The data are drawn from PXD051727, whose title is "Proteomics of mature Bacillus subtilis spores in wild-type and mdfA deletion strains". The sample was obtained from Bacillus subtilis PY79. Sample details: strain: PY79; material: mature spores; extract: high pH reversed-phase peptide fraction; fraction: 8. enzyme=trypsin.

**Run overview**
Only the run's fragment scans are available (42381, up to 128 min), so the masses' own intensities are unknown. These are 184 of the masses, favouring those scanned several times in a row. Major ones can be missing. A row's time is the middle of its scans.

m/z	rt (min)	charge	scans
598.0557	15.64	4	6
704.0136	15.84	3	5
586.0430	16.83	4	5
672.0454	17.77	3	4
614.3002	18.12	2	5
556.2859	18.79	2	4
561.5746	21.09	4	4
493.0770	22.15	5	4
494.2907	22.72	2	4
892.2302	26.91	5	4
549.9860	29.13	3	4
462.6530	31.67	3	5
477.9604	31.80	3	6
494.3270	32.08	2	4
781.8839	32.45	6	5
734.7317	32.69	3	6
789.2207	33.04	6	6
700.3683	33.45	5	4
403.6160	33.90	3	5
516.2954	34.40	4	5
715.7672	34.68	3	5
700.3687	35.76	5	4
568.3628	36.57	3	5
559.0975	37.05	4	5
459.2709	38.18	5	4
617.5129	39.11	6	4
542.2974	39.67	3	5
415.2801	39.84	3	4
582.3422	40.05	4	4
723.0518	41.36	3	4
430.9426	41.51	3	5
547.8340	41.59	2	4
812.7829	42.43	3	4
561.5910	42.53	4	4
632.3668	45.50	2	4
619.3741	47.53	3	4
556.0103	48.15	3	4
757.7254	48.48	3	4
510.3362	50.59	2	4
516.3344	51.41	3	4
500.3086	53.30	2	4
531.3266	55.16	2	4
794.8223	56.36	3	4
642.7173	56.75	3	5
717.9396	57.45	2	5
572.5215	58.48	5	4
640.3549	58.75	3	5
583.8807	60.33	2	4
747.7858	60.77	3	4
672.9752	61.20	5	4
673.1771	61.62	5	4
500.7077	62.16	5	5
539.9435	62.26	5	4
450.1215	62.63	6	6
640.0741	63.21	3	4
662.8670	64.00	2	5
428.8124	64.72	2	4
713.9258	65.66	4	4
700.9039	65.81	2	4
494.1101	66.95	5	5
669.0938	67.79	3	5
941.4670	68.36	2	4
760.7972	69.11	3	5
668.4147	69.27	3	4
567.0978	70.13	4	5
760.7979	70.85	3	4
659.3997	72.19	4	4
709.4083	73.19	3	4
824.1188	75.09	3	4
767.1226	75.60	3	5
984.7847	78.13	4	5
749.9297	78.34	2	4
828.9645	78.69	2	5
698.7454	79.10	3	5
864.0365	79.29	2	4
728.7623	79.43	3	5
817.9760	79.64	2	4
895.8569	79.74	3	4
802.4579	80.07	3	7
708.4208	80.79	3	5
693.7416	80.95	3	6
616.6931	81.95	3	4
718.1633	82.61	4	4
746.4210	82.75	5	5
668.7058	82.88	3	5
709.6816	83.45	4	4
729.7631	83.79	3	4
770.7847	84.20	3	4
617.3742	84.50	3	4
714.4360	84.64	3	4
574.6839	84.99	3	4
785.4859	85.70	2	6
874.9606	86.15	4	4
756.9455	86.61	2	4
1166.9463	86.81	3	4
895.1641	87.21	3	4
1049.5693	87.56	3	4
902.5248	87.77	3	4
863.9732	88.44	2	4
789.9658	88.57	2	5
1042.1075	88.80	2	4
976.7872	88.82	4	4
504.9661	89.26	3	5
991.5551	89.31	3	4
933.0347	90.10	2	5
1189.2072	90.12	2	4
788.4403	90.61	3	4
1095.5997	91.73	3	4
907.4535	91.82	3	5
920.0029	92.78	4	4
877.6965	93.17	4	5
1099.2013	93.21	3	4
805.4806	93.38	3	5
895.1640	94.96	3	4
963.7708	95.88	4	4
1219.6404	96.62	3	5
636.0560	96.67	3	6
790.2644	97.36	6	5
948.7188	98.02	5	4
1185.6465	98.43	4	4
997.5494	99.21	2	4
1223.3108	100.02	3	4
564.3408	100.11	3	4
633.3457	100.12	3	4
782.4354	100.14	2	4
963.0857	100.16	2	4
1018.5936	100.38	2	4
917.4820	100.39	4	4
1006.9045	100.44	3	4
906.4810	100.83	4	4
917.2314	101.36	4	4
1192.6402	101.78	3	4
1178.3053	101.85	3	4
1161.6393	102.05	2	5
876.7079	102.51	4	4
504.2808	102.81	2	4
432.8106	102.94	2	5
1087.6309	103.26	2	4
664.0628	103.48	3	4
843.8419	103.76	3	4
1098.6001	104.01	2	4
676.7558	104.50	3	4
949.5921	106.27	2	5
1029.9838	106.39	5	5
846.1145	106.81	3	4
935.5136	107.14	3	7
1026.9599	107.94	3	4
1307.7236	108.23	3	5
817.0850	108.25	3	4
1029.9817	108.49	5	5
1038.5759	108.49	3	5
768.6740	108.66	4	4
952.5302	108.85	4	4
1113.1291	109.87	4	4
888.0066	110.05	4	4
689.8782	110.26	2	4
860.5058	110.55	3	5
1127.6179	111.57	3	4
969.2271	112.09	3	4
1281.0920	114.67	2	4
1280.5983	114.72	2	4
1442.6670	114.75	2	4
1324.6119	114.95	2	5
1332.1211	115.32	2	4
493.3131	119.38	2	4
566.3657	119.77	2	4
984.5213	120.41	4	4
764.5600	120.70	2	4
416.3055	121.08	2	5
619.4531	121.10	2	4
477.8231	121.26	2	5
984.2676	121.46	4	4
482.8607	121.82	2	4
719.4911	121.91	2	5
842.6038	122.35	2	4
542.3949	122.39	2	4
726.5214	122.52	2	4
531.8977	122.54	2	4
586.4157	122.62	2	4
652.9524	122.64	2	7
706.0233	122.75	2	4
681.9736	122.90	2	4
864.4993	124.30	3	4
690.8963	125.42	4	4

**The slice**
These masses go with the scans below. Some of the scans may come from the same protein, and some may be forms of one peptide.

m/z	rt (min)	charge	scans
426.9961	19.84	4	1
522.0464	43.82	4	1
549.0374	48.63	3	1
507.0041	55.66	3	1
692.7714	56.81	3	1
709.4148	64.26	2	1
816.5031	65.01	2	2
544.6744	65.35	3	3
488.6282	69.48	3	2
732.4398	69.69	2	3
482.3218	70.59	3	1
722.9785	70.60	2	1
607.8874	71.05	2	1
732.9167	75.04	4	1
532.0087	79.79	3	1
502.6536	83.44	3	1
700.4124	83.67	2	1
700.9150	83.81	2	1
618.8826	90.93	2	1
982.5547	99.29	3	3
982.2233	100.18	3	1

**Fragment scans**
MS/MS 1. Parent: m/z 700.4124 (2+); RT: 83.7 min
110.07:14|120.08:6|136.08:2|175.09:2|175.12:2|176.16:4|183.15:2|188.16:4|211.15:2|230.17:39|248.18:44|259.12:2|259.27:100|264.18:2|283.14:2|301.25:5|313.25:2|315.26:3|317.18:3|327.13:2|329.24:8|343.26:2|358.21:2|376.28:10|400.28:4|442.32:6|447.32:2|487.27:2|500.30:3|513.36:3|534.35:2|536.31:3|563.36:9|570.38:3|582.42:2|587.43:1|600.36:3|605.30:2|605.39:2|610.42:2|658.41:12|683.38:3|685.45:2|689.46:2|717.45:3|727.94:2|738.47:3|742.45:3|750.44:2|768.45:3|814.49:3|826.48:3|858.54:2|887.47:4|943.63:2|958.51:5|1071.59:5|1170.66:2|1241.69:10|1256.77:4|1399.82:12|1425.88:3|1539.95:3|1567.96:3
Fragment assignments: [(376.28, "y1 +K[TMT6plex]"), (536.31, "y2 +C[Carbamidomethyl]"), (683.38, "y3 +F"), (887.47, "y5 +GF"), (958.51, "y6 +A"), (1071.59, "y7 +L"), (329.24, "b1 +[TMT6plex]-V"), (442.32, "b2 +L"), (513.36, "b3 +A"), (570.38, "b4 +G"), (717.45, "b5 +F"), (301.25, "a1"), (689.46, "a5"), (1399.82, "prec"), (120.08, "F immonium"), (230.17, "intact tag")]
Candidate peptides:
#1 [TMT6plex]-VLAGFFC[Carbamidomethyl]K[TMT6plex], firm, 99%
Protein: Uncharacterized protein YqjN (yqjN, P54551)

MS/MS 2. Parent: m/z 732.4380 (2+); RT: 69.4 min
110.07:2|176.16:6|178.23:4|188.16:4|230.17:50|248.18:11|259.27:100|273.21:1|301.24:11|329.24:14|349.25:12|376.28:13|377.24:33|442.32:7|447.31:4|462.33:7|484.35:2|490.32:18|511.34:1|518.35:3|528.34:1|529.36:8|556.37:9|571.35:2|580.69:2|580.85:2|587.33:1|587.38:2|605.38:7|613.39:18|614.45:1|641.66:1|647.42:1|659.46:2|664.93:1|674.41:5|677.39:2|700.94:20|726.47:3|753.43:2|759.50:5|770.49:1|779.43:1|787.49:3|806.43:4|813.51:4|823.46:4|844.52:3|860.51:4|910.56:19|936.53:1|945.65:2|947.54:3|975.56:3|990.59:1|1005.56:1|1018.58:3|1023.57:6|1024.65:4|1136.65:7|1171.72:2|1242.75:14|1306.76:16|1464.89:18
Fragment assignments: [(376.28, "y1 +K[TMT6plex]"), (677.39, "y4 +GPM[Oxidation]"), (377.24, "b1 +[TMT6plex]-F"), (490.32, "b2 +L"), (587.38, "b3 +P"), (674.41, "b4 +S"), (787.49, "b5 +I"), (844.52, "b6 +G"), (556.37, "y3-CH4SO"), (613.39, "y4-CH4SO"), (813.51, "y6-CH4SO"), (910.56, "y7-CH4SO"), (349.25, "a1"), (462.33, "a2"), (759.50, "a5"), (230.17, "intact tag")]
Candidate peptides:
#1 [TMT6plex]-FLPSIGPM[Oxidation]K[TMT6plex], firm, 99%
Protein: Probable glycolate oxidase iron-sulfur subunit (glcF, P94534)

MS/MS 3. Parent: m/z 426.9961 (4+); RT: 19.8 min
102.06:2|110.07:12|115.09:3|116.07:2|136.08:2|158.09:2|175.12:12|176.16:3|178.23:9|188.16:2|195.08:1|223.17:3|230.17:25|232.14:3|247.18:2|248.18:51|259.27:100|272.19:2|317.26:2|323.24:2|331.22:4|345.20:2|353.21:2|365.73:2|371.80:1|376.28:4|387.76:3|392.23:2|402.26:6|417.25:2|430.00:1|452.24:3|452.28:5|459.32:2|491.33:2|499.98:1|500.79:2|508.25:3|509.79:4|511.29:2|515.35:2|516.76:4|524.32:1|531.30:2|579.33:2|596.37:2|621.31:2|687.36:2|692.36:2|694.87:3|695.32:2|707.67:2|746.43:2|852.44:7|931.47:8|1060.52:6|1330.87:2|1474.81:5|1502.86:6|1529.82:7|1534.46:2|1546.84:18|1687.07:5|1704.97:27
Fragment assignments: [(175.12, "y1 +R"), (323.24, "y3^2+ +LK[TMT6plex]"), (387.76, "y4^2+ +E"), (452.28, "y5^2+ +E"), (509.79, "y6^2+ +D"), (392.23, "y7^3+ +R"), (331.22, "b1 +[TMT6plex]-T"), (402.26, "b2 +A"), (531.30, "b3 +E"), (931.47, "b6 +RDE"), (1060.52, "b7 +E"), (158.09, "y1-NH3"), (515.35, "y2-NH3"), (500.79, "y6-H2O^2+"), (579.33, "y7-NH3^2+"), (1704.97, "prec"), (102.06, "E immonium"), (230.17, "intact tag")]
Candidate peptides:
#1 [TMT6plex]-TAERDEELK[TMT6plex]R, good, 90%
Protein: Uncharacterized protein YwdI (ywdI, P39617)

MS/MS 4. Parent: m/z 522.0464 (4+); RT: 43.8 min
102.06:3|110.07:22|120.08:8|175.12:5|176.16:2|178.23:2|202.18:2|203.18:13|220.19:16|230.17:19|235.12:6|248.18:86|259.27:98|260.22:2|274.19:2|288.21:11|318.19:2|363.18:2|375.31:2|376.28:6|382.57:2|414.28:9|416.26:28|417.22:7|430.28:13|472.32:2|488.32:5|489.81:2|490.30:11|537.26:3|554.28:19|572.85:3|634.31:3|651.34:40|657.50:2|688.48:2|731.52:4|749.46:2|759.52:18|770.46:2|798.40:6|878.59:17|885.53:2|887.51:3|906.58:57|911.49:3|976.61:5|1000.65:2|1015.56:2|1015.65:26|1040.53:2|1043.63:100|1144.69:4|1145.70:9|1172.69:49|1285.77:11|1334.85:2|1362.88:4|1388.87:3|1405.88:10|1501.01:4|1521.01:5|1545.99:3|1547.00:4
Fragment assignments: [(175.12, "y1 +R"), (417.22, "y3 +QN"), (554.28, "y4 +H"), (651.34, "y5 +P"), (798.40, "y6 +F"), (911.49, "y7 +L"), (1040.53, "y8 +E"), (688.48, "b2 +[TMT6plex]-K[TMT6plex]T"), (759.52, "b3 +A"), (906.58, "b4 +F"), (1172.69, "b6 +HE"), (1285.77, "b7 +L"), (537.26, "y4-NH3"), (634.31, "y5-NH3"), (731.52, "a3"), (878.59, "a4"), (1144.69, "a6"), (235.12, "int(PH)"), (363.18, "int(PHQ)"), (102.06, "E immonium"), (110.07, "H immonium"), (120.08, "F immonium"), (230.17, "intact tag"), (1145.70, "a6 iso1")]
Candidate peptides:
#1 [TMT6plex]-K[TMT6plex]TAFHELFPHQNR as its M+2 isotope, firm, 99%
Protein: Probable glycolate oxidase iron-sulfur subunit (glcF, P94534)

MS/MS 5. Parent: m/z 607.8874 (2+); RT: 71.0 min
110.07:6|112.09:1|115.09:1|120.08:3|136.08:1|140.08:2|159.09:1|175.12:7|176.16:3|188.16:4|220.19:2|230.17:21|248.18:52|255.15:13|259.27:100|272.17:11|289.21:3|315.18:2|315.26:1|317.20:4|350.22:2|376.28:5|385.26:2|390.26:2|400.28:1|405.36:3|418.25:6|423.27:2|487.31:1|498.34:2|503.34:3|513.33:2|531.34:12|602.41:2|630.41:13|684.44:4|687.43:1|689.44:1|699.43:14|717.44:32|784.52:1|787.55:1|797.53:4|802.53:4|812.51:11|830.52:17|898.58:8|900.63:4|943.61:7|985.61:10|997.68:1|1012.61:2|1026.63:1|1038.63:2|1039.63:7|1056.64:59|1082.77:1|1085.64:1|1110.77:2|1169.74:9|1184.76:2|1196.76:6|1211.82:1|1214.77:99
Fragment assignments: [(175.12, "y1 +R"), (272.17, "y2 +P"), (385.26, "y3 +I"), (498.34, "y4 +L"), (684.44, "y6 +VS"), (797.53, "y7 +L"), (898.58, "y8 +T"), (317.20, "b1 +[TMT6plex]-S"), (418.25, "b2 +T"), (531.34, "b3 +L"), (630.41, "b4 +V"), (717.44, "b5 +S"), (830.52, "b6 +L"), (943.61, "b7 +I"), (255.15, "y2-NH3"), (513.33, "b3-H2O"), (699.43, "b5-H2O"), (812.51, "b6-H2O"), (289.21, "a1"), (390.26, "a2"), (503.34, "a3"), (602.41, "a4"), (689.44, "a5"), (802.53, "a6"), (1214.77, "prec"), (112.09, "R-NH3 immonium"), (230.17, "intact tag")]
Candidate peptides:
#1 [TMT6plex]-STLVSLIPR, firm, 99%
Protein: Putative multidrug export ATP-binding/permease protein YgaD (ygaD, P71082)

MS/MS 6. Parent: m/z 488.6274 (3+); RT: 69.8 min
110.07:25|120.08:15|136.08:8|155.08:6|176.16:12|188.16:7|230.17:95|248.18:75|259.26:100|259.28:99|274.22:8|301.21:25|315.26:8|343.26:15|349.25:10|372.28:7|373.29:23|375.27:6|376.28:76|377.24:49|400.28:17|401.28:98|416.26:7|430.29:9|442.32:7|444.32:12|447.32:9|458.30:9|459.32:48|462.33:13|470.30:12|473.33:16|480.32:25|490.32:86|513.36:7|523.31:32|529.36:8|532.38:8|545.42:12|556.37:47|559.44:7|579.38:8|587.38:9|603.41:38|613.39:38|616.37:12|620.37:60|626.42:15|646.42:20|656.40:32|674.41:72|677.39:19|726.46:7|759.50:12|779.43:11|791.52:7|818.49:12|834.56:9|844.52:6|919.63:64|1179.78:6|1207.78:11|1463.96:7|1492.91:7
The same neutral mass as scan 2, at another charge and at about the same time. Recurring here: that scan's b1, b2, b3, b4, b6, y1 and y4.
Fragment assignments: [(376.28, "y1 +K[TMT6plex]"), (523.31, "y2 +M[Oxidation]"), (620.37, "y3 +P"), (677.39, "y4 +G"), (377.24, "b1 +[TMT6plex]-F"), (490.32, "b2 +L"), (587.38, "b3 +P"), (674.41, "b4 +S"), (844.52, "b6 +IG"), (459.32, "y2-CH4SO"), (556.37, "y3-CH4SO"), (613.39, "y4-CH4SO"), (656.40, "b4-H2O"), (349.25, "a1"), (462.33, "a2"), (646.42, "a4"), (120.08, "F immonium"), (230.17, "intact tag")]
Candidate peptides:
#1 [TMT6plex]-FLPSIGPM[Oxidation]K[TMT6plex], firm, 99%
Protein: Probable glycolate oxidase iron-sulfur subunit (glcF, P94534)

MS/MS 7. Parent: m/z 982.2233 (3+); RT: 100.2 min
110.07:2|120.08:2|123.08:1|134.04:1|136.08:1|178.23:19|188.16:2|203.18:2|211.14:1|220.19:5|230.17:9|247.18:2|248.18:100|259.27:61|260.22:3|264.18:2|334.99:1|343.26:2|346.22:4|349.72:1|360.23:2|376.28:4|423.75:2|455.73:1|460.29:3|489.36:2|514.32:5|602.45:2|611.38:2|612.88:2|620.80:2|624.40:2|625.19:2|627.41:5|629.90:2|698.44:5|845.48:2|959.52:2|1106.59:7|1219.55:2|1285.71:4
Fragment assignments: [(376.28, "y1 +K[TMT6plex]"), (489.36, "y2 +L"), (602.45, "y3 +L"), (1285.71, "y10"), (514.32, "b3 +[TMT6plex]-NAV"), (627.41, "b4 +L"), (698.44, "b5 +A"), (845.48, "b6 +M[Oxidation]"), (959.52, "b7 +N"), (1106.59, "b8 +F"), (110.07, "H immonium"), (120.08, "F immonium"), (136.08, "Y immonium"), (230.17, "intact tag")]
Candidate peptides:
#1 [TMT6plex]-NAVLAM[Oxidation]NFIGIGLVPDGGGHYLLK[TMT6plex] as its M+1 isotope, good, 90%
Protein: Putative enoyl-CoA hydratase/isomerase YhaR (yhaR, O07533)

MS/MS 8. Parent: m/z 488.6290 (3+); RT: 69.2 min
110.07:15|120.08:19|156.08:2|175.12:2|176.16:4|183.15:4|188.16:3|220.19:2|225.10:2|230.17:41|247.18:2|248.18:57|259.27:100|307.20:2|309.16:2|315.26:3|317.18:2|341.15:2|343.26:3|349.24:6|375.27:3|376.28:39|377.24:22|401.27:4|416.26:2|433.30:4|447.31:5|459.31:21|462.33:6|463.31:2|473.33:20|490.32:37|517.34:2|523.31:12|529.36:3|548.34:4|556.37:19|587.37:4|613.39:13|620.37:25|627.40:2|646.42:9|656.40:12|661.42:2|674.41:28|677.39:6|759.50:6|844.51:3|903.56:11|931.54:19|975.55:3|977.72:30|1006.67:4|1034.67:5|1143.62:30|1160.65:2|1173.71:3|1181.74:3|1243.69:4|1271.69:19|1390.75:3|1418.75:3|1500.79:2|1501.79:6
The same neutral mass as scan 2, at another charge and at about the same time. The peaks in common include scan 2's b1, b2, b3, b4, b6, y1 and y4.
Fragment assignments: [(376.28, "y1 +K[TMT6plex]"), (523.31, "y2 +M[Oxidation]"), (620.37, "y3 +P"), (677.39, "y4 +G"), (377.24, "b1 +[TMT6plex]-F"), (490.32, "b2 +L"), (587.37, "b3 +P"), (674.41, "b4 +S"), (844.51, "b6 +IG"), (459.31, "y2-CH4SO"), (556.37, "y3-CH4SO"), (613.39, "y4-CH4SO"), (656.40, "b4-H2O"), (349.24, "a1"), (462.33, "a2"), (646.42, "a4"), (120.08, "F immonium"), (230.17, "intact tag")]
Candidate peptides:
#1 [TMT6plex]-FLPSIGPM[Oxidation]K[TMT6plex], firm, 99%
Protein: Probable glycolate oxidase iron-sulfur subunit (glcF, P94534)

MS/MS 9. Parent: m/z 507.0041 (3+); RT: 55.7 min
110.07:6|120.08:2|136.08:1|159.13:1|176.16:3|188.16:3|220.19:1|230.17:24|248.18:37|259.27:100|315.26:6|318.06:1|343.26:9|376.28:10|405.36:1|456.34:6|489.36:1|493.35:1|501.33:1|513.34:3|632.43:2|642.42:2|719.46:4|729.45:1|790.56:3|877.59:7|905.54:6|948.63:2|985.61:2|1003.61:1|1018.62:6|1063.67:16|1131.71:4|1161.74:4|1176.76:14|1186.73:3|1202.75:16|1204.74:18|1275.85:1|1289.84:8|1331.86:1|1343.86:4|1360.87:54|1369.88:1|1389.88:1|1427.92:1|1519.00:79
Fragment assignments: [(376.28, "y1 +K[TMT6plex]"), (790.56, "y3 +GK[TMT6plex]"), (877.59, "y4 +S"), (1063.67, "y5 +W"), (1176.76, "y6 +I"), (343.26, "b1 +[TMT6plex]-L"), (456.34, "b2 +I"), (642.42, "b3 +W"), (729.45, "b4 +S"), (315.26, "a1"), (501.33, "prec-NH3^3+"), (1519.00, "prec"), (230.17, "intact tag")]
Candidate peptides:
#1 [TMT6plex]-LIWSGK[TMT6plex]K[TMT6plex], firm, 99%
Protein: Putative enoyl-CoA hydratase/isomerase YhaR (yhaR, O07533)

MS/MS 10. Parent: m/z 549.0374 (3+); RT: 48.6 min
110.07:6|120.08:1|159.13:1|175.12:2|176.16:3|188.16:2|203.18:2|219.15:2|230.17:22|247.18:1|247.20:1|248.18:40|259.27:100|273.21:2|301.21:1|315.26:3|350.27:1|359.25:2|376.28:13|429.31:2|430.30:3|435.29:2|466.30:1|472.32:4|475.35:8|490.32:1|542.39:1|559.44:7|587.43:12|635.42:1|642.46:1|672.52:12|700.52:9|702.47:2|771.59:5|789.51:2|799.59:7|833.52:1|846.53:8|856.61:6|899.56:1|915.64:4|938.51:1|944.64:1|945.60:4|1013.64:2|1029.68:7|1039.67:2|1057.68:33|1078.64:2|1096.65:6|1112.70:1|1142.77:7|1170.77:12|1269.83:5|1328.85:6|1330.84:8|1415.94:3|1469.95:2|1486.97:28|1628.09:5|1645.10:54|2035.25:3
Fragment assignments: [(376.28, "y1 +K[TMT6plex]"), (475.35, "y2 +V"), (702.47, "y4 +NL"), (789.51, "y5 +S"), (846.53, "y6 +G"), (945.60, "y7 +V"), (587.43, "b1 +[TMT6plex]-K[TMT6plex]"), (700.52, "b2 +I"), (799.59, "b3 +V"), (856.61, "b4 +G"), (472.32, "b5^2+ +S"), (1057.68, "b6 +N"), (1170.77, "b7 +L"), (1269.83, "b8 +V"), (635.42, "b8^2+"), (359.25, "y1-NH3"), (1039.67, "b6-H2O"), (559.44, "a1"), (672.52, "a2"), (771.59, "a3"), (1142.77, "a7"), (1645.10, "prec"), (230.17, "intact tag")]
Candidate peptides:
#1 [TMT6plex]-K[TMT6plex]IVGSNLVK[TMT6plex], firm, 99%
Protein: Arginine biosynthesis bifunctional protein ArgJ (argJ, P36843)

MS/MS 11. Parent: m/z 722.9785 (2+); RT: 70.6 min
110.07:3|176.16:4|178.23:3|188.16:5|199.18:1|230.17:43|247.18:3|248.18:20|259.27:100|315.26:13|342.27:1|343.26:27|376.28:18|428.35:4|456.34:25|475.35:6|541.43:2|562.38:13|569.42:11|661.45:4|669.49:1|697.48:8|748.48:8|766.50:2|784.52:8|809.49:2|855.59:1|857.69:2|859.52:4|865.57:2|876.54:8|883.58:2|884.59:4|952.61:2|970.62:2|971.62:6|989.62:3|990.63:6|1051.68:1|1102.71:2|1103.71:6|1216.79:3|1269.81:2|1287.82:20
Fragment assignments: [(376.28, "y1 +K[TMT6plex]"), (475.35, "y2 +V"), (562.38, "y3 +S"), (661.45, "y4 +V"), (748.48, "y5 +S"), (876.54, "y6 +Q"), (989.62, "y7 +I"), (1102.71, "y8 +L"), (343.26, "b1 +[TMT6plex]-L"), (456.34, "b2 +L"), (569.42, "b3 +I"), (697.48, "b4 +Q"), (784.52, "b5 +S"), (883.58, "b6 +V"), (970.62, "b7 +S"), (859.52, "y6-NH3"), (971.62, "y7-H2O"), (766.50, "b5-H2O"), (865.57, "b6-H2O"), (952.61, "b7-H2O"), (1051.68, "b8-H2O"), (315.26, "a1"), (428.35, "a2"), (541.43, "a3"), (669.49, "a4"), (855.59, "a6"), (230.17, "intact tag")]
Candidate peptides:
#1 [TMT6plex]-LLIQSVSVK[TMT6plex], firm, 99%
Protein: Sporulation membrane protein YtrI (ytrI, O34460)

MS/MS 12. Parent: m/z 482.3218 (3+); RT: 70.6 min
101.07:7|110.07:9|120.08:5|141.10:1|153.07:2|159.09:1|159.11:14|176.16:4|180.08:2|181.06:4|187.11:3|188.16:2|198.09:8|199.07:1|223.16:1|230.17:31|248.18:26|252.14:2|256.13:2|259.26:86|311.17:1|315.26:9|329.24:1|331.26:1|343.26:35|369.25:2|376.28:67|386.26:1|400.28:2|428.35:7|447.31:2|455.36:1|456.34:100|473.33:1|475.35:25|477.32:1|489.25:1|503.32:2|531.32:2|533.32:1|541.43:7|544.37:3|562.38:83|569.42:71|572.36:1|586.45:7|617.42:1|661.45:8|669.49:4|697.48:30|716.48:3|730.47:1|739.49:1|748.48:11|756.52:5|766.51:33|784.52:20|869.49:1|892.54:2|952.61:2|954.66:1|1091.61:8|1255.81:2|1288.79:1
The same neutral mass as scan 11, in a different charge state and at about the same time. Shared peaks include scan 11's b3, b4, b5, y1, y2, y3, y4 and y5.
Fragment assignments: [(376.28, "y1 +K[TMT6plex]"), (475.35, "y2 +V"), (562.38, "y3 +S"), (661.45, "y4 +V"), (748.48, "y5 +S"), (343.26, "b1 +[TMT6plex]-L"), (456.34, "b2 +L"), (569.42, "b3 +I"), (697.48, "b4 +Q"), (784.52, "b5 +S"), (544.37, "y3-H2O"), (730.47, "y5-H2O"), (766.51, "b5-H2O"), (952.61, "b7-H2O"), (315.26, "a1"), (428.35, "a2"), (541.43, "a3"), (669.49, "a4"), (756.52, "a5"), (159.11, "int(SV-CO)"), (187.11, "int(SV)"), (101.07, "Q immonium"), (230.17, "intact tag")]
Candidate peptides:
#1 [TMT6plex]-LLIQSVSVK[TMT6plex], firm, 99%
Protein: Sporulation membrane protein YtrI (ytrI, O34460)

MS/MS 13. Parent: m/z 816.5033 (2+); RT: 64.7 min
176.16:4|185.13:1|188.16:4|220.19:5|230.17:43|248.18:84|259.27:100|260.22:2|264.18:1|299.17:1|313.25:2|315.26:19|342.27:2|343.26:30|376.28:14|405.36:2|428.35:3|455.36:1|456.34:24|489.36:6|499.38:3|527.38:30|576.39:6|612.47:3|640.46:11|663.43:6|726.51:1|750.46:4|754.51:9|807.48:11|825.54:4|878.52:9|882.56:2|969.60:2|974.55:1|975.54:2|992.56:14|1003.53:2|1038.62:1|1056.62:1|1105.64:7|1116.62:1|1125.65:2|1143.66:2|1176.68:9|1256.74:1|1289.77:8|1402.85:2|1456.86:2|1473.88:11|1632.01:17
Fragment assignments: [(376.28, "y1 +K[TMT6plex]"), (489.36, "y2 +L"), (576.39, "y3 +S"), (663.43, "y4 +S"), (750.46, "y5 +S"), (807.48, "y6 +G"), (878.52, "y7 +A"), (992.56, "y8 +N"), (1105.64, "y9 +I"), (1176.68, "y10 +A"), (1289.77, "y11 +I"), (343.26, "b1 +[TMT6plex]-I"), (456.34, "b2 +I"), (527.38, "b3 +A"), (640.46, "b4 +I"), (754.51, "b5 +N"), (825.54, "b6 +A"), (882.56, "b7 +G"), (969.60, "b8 +S"), (1056.62, "b9 +S"), (1143.66, "b10 +S"), (1256.74, "b11 +L"), (974.55, "y8-H2O"), (975.54, "y8-NH3"), (1038.62, "b9-H2O"), (1125.65, "b10-H2O"), (315.26, "a1"), (428.35, "a2"), (499.38, "a3"), (612.47, "a4"), (726.51, "a5"), (1632.01, "prec"), (185.13, "int(IA)"), (299.17, "int(AIN)"), (230.17, "intact tag")]
Candidate peptides:
#1 [TMT6plex]-IIAINAGSSSLK[TMT6plex], good, 90%
Protein: Acetate kinase (ackA, P37877)

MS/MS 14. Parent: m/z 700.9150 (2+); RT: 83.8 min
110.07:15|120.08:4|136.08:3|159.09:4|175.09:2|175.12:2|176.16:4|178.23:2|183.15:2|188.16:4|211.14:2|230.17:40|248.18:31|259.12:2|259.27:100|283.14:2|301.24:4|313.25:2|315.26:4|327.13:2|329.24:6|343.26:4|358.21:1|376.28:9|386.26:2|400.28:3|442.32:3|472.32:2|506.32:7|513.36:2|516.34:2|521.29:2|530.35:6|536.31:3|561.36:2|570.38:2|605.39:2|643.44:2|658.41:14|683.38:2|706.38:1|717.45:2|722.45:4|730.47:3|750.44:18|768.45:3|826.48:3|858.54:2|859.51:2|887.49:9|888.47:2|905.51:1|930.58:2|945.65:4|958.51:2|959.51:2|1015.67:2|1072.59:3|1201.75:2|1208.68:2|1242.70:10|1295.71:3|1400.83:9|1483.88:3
Fragment assignments: [(376.28, "y1 +K[TMT6plex]"), (536.31, "y2 +C[Carbamidomethyl]"), (683.38, "y3 +F"), (958.51, "y6 +AGF"), (329.24, "b1 +[TMT6plex]-V"), (442.32, "b2 +L"), (513.36, "b3 +A"), (717.45, "b5 +GF"), (301.24, "a1"), (120.08, "F immonium"), (230.17, "intact tag"), (959.51, "y6 iso1")]
Candidate peptides:
#1 [TMT6plex]-VLAGFFC[Carbamidomethyl]K[TMT6plex] as its M+1 isotope, good, 90%
Protein: Uncharacterized protein YqjN (yqjN, P54551)

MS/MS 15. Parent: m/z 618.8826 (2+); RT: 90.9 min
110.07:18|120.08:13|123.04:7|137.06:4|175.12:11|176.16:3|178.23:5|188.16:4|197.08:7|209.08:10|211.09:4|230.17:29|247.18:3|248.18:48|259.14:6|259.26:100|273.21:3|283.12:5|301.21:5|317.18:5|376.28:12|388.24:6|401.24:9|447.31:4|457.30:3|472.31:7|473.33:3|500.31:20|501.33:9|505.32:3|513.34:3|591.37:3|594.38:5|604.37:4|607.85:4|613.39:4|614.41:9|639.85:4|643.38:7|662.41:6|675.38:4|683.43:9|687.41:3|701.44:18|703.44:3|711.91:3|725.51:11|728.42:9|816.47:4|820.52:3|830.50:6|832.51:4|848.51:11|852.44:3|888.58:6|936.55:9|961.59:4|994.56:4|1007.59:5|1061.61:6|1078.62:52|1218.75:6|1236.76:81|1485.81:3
Fragment assignments: [(175.12, "y1 +R"), (936.55, "y8"), (301.21, "b1 +[TMT6plex]-A"), (388.24, "b2 +S"), (501.33, "b3 +I"), (614.41, "b4 +L"), (701.44, "b5 +S"), (848.51, "b6 +F"), (961.59, "b7 +L"), (259.14, "y2-NH3"), (683.43, "b5-H2O"), (830.50, "b6-H2O"), (273.21, "a1"), (473.33, "a3"), (820.52, "a6"), (1236.76, "prec"), (120.08, "F immonium"), (230.17, "intact tag")]
Candidate peptides:
#1 [TMT6plex]-ASILSFLTR, good, 90%
Protein: Probable aminopeptidase YbaC (ybaC, P70981)

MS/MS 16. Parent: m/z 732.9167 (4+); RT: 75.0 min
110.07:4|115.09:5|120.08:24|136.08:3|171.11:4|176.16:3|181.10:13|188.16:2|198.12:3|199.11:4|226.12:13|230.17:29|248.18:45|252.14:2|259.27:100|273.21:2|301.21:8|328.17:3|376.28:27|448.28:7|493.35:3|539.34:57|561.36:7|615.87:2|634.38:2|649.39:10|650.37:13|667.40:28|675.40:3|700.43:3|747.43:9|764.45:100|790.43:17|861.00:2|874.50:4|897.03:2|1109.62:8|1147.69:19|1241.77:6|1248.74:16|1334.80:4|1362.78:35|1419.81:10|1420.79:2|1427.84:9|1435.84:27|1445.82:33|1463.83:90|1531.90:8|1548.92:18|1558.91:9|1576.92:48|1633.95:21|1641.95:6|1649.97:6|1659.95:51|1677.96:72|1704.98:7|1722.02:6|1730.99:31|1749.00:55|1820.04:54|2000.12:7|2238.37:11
Fragment assignments: [(376.28, "y1 +K[TMT6plex]"), (539.34, "y2 +Y"), (667.40, "y3 +Q"), (764.45, "y4 +P"), (1109.62, "y7 +PTF"), (301.21, "b1 +[TMT6plex]-A"), (448.28, "b2 +F"), (561.36, "b3 +L"), (675.40, "b4 +N"), (790.43, "b5 +D"), (1147.69, "b6 +K[TMT6plex]"), (1248.74, "b7 +T"), (1362.78, "b8 +N"), (1463.83, "b9 +T"), (1576.92, "b10 +I"), (1677.96, "b11 +T"), (1749.00, "b12 +A"), (1820.04, "b13 +A"), (649.39, "y3-H2O"), (650.37, "y3-NH3"), (747.43, "y4-NH3"), (615.87, "b7-H2O^2+"), (1445.82, "b9-H2O"), (1558.91, "b10-H2O"), (1659.95, "b11-H2O"), (1730.99, "b12-H2O"), (2000.12, "b15-H2O"), (273.21, "a1"), (1435.84, "a9"), (1548.92, "a10"), (1649.97, "a11"), (171.11, "int(PT-CO)"), (181.10, "int(PT-H2O)"), (198.12, "int(PQ-CO)"), (199.11, "int(PT)"), (226.12, "int(PQ)"), (120.08, "F immonium"), (136.08, "Y immonium"), (230.17, "intact tag")]
Candidate peptides:
#1 [TMT6plex]-AFLNDK[TMT6plex]TNTITAAPTFPQYK[TMT6plex], firm, 99%
Protein: Histidinol-phosphate aminotransferase (hisC, A3F3G3)

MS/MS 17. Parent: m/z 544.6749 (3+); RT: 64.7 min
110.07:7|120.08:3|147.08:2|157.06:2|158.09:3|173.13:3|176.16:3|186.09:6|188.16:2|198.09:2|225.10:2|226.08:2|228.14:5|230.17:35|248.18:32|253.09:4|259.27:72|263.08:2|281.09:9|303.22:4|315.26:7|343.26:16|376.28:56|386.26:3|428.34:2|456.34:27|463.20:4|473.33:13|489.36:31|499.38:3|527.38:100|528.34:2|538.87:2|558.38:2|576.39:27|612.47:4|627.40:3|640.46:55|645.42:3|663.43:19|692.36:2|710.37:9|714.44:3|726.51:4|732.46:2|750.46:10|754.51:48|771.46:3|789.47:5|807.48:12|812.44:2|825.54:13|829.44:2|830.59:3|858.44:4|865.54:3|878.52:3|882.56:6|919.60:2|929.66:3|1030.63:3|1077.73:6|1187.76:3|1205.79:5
The same neutral mass as scan 13, at another charge and at about the same time. Shared peaks include that scan's b7, y1, y2, y3, y4, y5, y6 and y7.
Fragment assignments: [(376.28, "y1 +K[TMT6plex]"), (489.36, "y2 +L"), (576.39, "y3 +S"), (663.43, "y4 +S"), (750.46, "y5 +S"), (807.48, "y6 +G"), (878.52, "y7 +A"), (343.26, "b1 +[TMT6plex]-I"), (456.34, "b2 +I"), (527.38, "b3 +A"), (640.46, "b4 +I"), (754.51, "b5 +N"), (825.54, "b6 +A"), (882.56, "b7 +G"), (558.38, "y3-H2O"), (645.42, "y4-H2O"), (789.47, "y6-H2O"), (865.54, "b7-NH3"), (315.26, "a1"), (428.34, "a2"), (499.38, "a3"), (612.47, "a4"), (726.51, "a5"), (158.09, "int(NA-CO)"), (186.09, "int(NA)"), (228.14, "int(IN)"), (230.17, "intact tag")]
Candidate peptides:
#1 [TMT6plex]-IIAINAGSSSLK[TMT6plex], firm, 99%
Protein: Acetate kinase (ackA, P37877)

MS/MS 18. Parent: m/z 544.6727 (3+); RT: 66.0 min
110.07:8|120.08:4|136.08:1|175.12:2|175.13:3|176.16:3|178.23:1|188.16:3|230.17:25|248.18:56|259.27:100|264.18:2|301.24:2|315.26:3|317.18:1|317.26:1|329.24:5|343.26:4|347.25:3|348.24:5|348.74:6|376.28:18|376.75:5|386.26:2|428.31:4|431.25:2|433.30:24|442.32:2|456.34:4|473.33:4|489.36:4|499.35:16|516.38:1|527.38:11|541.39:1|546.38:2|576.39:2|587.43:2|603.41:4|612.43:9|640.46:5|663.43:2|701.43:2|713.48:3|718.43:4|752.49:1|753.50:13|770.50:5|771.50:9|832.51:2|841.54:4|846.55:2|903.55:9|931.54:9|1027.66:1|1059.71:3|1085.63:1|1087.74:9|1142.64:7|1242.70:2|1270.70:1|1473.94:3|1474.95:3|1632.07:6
The same neutral mass as scan 13, in a different charge state. Recurring here: scan 13's b1, b2, b3, b4, y1, y2, y3 and y4.
Fragment assignments: [(376.28, "y1 +K[TMT6plex]"), (489.36, "y2 +L"), (576.39, "y3 +S"), (663.43, "y4 +S"), (343.26, "b1 +[TMT6plex]-I"), (456.34, "b2 +I"), (527.38, "b3 +A"), (640.46, "b4 +I"), (431.25, "y7-NH3^2+"), (315.26, "a1"), (230.17, "intact tag")]
Candidate peptides:
#1 [TMT6plex]-IIAINAGSSSLK[TMT6plex], good, 90%
Protein: Acetate kinase (ackA, P37877)

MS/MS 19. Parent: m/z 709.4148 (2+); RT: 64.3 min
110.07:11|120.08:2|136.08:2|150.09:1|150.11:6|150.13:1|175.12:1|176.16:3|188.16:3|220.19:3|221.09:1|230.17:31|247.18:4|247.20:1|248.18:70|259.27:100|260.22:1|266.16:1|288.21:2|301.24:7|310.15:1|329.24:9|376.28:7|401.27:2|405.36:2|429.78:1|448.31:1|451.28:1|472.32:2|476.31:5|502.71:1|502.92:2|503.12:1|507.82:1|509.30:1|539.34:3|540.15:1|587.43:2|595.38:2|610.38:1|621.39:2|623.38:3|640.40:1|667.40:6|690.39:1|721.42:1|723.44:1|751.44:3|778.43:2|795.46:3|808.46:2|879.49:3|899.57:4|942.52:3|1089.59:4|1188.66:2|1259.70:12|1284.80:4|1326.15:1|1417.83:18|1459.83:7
Fragment assignments: [(376.28, "y1 +K[TMT6plex]"), (539.34, "y2 +Y"), (610.38, "y3 +A"), (667.40, "y4 +G"), (795.46, "y5 +Q"), (942.52, "y6 +F"), (1089.59, "y7 +F"), (329.24, "b1 +[TMT6plex]-V"), (476.31, "b2 +F"), (623.38, "b3 +F"), (751.44, "b4 +Q"), (808.46, "b5 +G"), (879.49, "b6 +A"), (778.43, "y5-NH3"), (301.24, "a1"), (448.31, "a2"), (595.38, "a3"), (723.44, "a4"), (1417.83, "prec"), (120.08, "F immonium"), (136.08, "Y immonium"), (230.17, "intact tag")]
Candidate peptides:
#1 [TMT6plex]-VFFQGAYK[TMT6plex], firm, 99%
Protein: Menaquinol:cytochrome c reductase cytochrome b subunit (qcrB, P46912)

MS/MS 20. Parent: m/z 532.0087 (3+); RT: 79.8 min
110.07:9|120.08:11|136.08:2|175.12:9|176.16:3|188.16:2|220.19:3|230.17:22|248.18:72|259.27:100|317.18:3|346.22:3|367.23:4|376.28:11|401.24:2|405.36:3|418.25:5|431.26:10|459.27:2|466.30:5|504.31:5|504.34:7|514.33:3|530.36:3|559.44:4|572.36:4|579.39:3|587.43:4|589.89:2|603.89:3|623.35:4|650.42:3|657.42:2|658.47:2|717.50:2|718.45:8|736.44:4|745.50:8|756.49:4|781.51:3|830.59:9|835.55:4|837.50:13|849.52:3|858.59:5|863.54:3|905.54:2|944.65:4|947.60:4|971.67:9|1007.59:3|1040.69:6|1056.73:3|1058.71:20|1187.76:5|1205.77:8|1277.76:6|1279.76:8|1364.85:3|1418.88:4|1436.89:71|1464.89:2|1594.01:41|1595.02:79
Compared with scan 15, this peptide measures about 357.25 Da heavier. Recurring here: scan 15's y1. Moved by the same mass: that scan's b1 to 658.47 (b2 here), b2 to 745.50 (b3 here), b3 to 858.59 (b4 here), b4 to 971.67 (b5 here), b5 to 1058.71 (b6 here).
Fragment assignments: [(175.12, "y1 +R"), (623.35, "y5"), (736.44, "y6 +L"), (849.52, "y7 +I"), (1007.59, "y9 +AS"), (587.43, "b1 +[TMT6plex]-K[TMT6plex]"), (658.47, "b2 +A"), (745.50, "b3 +S"), (858.59, "b4 +I"), (971.67, "b5 +L"), (1058.71, "b6 +S"), (1205.77, "b7 +F"), (1040.69, "b6-H2O"), (1187.76, "b7-H2O"), (559.44, "a1"), (717.50, "a3"), (830.59, "a4"), (1594.01, "prec"), (120.08, "F immonium"), (230.17, "intact tag"), (1595.02, "prec iso1")]
Candidate peptides:
#1 [TMT6plex]-K[TMT6plex]ASILSFLTR, firm, 99%
Protein: Probable aminopeptidase YbaC (ybaC, P70981)

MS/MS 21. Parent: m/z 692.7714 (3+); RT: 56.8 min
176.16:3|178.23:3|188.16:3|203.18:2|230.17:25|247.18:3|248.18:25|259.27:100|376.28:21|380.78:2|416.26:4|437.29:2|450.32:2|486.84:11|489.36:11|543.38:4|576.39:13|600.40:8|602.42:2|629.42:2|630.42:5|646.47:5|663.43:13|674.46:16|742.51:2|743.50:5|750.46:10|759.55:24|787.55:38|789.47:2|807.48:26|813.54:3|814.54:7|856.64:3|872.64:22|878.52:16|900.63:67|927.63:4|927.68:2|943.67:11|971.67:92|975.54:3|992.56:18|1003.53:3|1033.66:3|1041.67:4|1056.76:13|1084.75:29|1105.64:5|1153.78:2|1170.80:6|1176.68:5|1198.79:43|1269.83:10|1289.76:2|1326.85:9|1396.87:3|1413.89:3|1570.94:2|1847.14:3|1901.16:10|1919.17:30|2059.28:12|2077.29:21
Relative to scan 17, this peptide measures about 444.29 Da heavier. Recurring here: that scan's y1, y2, y3, y4, y5, y6 and y7. Shifted by that mass: scan 17's b1 to 787.55 (b3 here), b2 to 900.63 (b4 here), b3 to 971.67 (b5 here), b4 to 1084.75 (b6 here), b5 to 1198.79 (b7 here).
Fragment assignments: [(376.28, "y1 +K[TMT6plex]"), (489.36, "y2 +L"), (576.39, "y3 +S"), (663.43, "y4 +S"), (750.46, "y5 +S"), (807.48, "y6 +G"), (878.52, "y7 +A"), (992.56, "y8 +N"), (1105.64, "y9 +I"), (1176.68, "y10 +A"), (1289.76, "y11 +I"), (674.46, "b2 +[TMT6plex]-SK[TMT6plex]"), (787.55, "b3 +I"), (900.63, "b4 +I"), (971.67, "b5 +A"), (1084.75, "b6 +I"), (1198.79, "b7 +N"), (1269.83, "b8 +A"), (1326.85, "b9 +G"), (1413.89, "b10 +S"), (789.47, "y6-H2O"), (975.54, "y8-NH3"), (1396.87, "b10-NH3"), (646.47, "a2"), (759.55, "a3"), (872.64, "a4"), (1056.76, "a6"), (1170.80, "a7"), (230.17, "intact tag")]
Candidate peptides:
#1 [TMT6plex]-SK[TMT6plex]IIAINAGSSSLK[TMT6plex], firm, 99%
Protein: Acetate kinase (ackA, P37877)

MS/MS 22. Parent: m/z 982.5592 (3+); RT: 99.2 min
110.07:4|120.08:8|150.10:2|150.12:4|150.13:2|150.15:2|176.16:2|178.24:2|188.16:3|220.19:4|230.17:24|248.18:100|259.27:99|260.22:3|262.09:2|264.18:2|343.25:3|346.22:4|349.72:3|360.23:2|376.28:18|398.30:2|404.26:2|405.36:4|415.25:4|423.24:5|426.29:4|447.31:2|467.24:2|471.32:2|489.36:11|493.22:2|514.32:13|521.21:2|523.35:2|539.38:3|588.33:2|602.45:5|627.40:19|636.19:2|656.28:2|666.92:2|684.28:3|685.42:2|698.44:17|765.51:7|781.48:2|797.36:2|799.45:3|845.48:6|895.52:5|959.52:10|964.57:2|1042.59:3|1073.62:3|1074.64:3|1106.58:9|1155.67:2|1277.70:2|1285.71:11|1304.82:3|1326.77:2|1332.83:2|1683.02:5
Fragment assignments: [(376.28, "y1 +K[TMT6plex]"), (489.36, "y2 +L"), (602.45, "y3 +L"), (765.51, "y4 +Y"), (1285.71, "y10"), (415.25, "b2 +[TMT6plex]-NA"), (514.32, "b3 +V"), (627.40, "b4 +L"), (698.44, "b5 +A"), (845.48, "b6 +M[Oxidation]"), (959.52, "b7 +N"), (1106.58, "b8 +F"), (781.48, "b6-CH4SO"), (895.52, "b7-CH4SO"), (1042.59, "b8-CH4SO"), (1155.67, "b9-CH4SO"), (521.21, "int(PDGGGH)"), (110.07, "H immonium"), (120.08, "F immonium"), (230.17, "intact tag")]
Candidate peptides:
#1 [TMT6plex]-NAVLAM[Oxidation]NFIGIGLVPDGGGHYLLK[TMT6plex] as its M+2 isotope, firm, 99%
Protein: Putative enoyl-CoA hydratase/isomerase YhaR (yhaR, O07533)

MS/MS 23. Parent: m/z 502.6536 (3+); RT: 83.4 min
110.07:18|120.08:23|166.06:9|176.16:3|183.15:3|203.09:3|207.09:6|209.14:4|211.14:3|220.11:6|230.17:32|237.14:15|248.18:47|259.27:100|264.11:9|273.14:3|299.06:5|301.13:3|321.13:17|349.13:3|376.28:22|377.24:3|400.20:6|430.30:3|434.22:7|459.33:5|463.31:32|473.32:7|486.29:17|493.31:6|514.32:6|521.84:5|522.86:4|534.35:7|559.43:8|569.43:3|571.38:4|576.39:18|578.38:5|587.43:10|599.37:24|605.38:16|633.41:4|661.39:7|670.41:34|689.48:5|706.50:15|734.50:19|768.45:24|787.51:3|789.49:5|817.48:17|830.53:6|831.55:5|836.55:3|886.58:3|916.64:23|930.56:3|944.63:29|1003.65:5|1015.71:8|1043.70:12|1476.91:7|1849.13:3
Fragment assignments: [(376.28, "y1 +K[TMT6plex]"), (463.31, "y2 +S"), (576.39, "y3 +L"), (689.48, "y4 +L"), (836.55, "y5 +F"), (486.29, "b3 +[TMT6plex]-GAQ"), (599.37, "b4 +L"), (670.41, "b5 +A"), (817.48, "b6 +F"), (930.56, "b7 +L"), (1003.65, "y7-NH3"), (571.38, "a4"), (789.49, "a6"), (120.08, "F immonium"), (230.17, "intact tag")]
Candidate peptides:
#1 [TMT6plex]-GAQLAFLLSK[TMT6plex], firm, 99%
Protein: Sporulation killing factor maturation protein SkfB (skfB, O31423)

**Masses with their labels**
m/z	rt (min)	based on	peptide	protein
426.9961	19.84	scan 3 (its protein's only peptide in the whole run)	[TMT6plex]-TAERDEELK[TMT6plex]R	ywdI (rests on one peptide)
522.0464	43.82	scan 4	[TMT6plex]-K[TMT6plex]TAFHELFPHQNR as its M+2 isotope	glcF
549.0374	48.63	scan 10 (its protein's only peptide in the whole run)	[TMT6plex]-K[TMT6plex]IVGSNLVK[TMT6plex]	argJ (rests on one peptide)
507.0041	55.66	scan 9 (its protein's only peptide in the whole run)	[TMT6plex]-LIWSGK[TMT6plex]K[TMT6plex]	yhaR (rests on one peptide)
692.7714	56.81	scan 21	[TMT6plex]-SK[TMT6plex]IIAINAGSSSLK[TMT6plex]	ackA
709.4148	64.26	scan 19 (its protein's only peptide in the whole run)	[TMT6plex]-VFFQGAYK[TMT6plex]	qcrB (rests on one peptide)
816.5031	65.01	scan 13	[TMT6plex]-IIAINAGSSSLK[TMT6plex]	ackA
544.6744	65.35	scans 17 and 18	[TMT6plex]-IIAINAGSSSLK[TMT6plex]	ackA
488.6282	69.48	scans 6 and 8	[TMT6plex]-FLPSIGPM[Oxidation]K[TMT6plex]	glcF
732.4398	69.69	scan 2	[TMT6plex]-FLPSIGPM[Oxidation]K[TMT6plex]	glcF
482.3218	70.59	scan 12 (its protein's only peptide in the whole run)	[TMT6plex]-LLIQSVSVK[TMT6plex]	ytrI (rests on one peptide)
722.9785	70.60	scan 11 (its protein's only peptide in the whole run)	[TMT6plex]-LLIQSVSVK[TMT6plex]	ytrI (rests on one peptide)
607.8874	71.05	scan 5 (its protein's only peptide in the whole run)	[TMT6plex]-STLVSLIPR	ygaD (rests on one peptide)
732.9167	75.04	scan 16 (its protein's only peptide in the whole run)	[TMT6plex]-AFLNDK[TMT6plex]TNTITAAPTFPQYK[TMT6plex]	hisC (rests on one peptide)
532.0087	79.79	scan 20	[TMT6plex]-K[TMT6plex]ASILSFLTR	ybaC
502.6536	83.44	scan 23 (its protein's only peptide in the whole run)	[TMT6plex]-GAQLAFLLSK[TMT6plex]	skfB (rests on one peptide)
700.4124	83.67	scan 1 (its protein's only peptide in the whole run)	[TMT6plex]-VLAGFFC[Carbamidomethyl]K[TMT6plex]	yqjN (rests on one peptide)
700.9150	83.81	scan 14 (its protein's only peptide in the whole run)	[TMT6plex]-VLAGFFC[Carbamidomethyl]K[TMT6plex] as its M+1 isotope	yqjN (rests on one peptide)
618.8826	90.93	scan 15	[TMT6plex]-ASILSFLTR	ybaC
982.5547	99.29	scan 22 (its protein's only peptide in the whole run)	[TMT6plex]-NAVLAM[Oxidation]NFIGIGLVPDGGGHYLLK[TMT6plex] as its M+2 isotope	yhaR (rests on one peptide)
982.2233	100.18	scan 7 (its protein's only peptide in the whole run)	[TMT6plex]-NAVLAM[Oxidation]NFIGIGLVPDGGGHYLLK[TMT6plex] as its M+1 isotope	yhaR (rests on one peptide)

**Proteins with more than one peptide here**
- Scans 2, 4, 6 and 8: 2 peptides of Probable glycolate oxidase iron-sulfur subunit (glcF, P94534). These scans cover residues 120-132 and 187-195 of its 444 residues.
- Scans 7, 9 and 22: 2 peptides of Putative enoyl-CoA hydratase/isomerase YhaR (yhaR, O07533). These scans cover residues 124-147 and 158-164 of its 255 residues.
- Scans 13, 17, 18 and 21: 2 peptides of Acetate kinase (ackA, P37877). These scans cover residues 2-15 of its 395 residues.
- Scans 15 and 20: 2 peptides of Probable aminopeptidase YbaC (ybaC, P70981). These scans cover residues 163-172 of its 318 residues.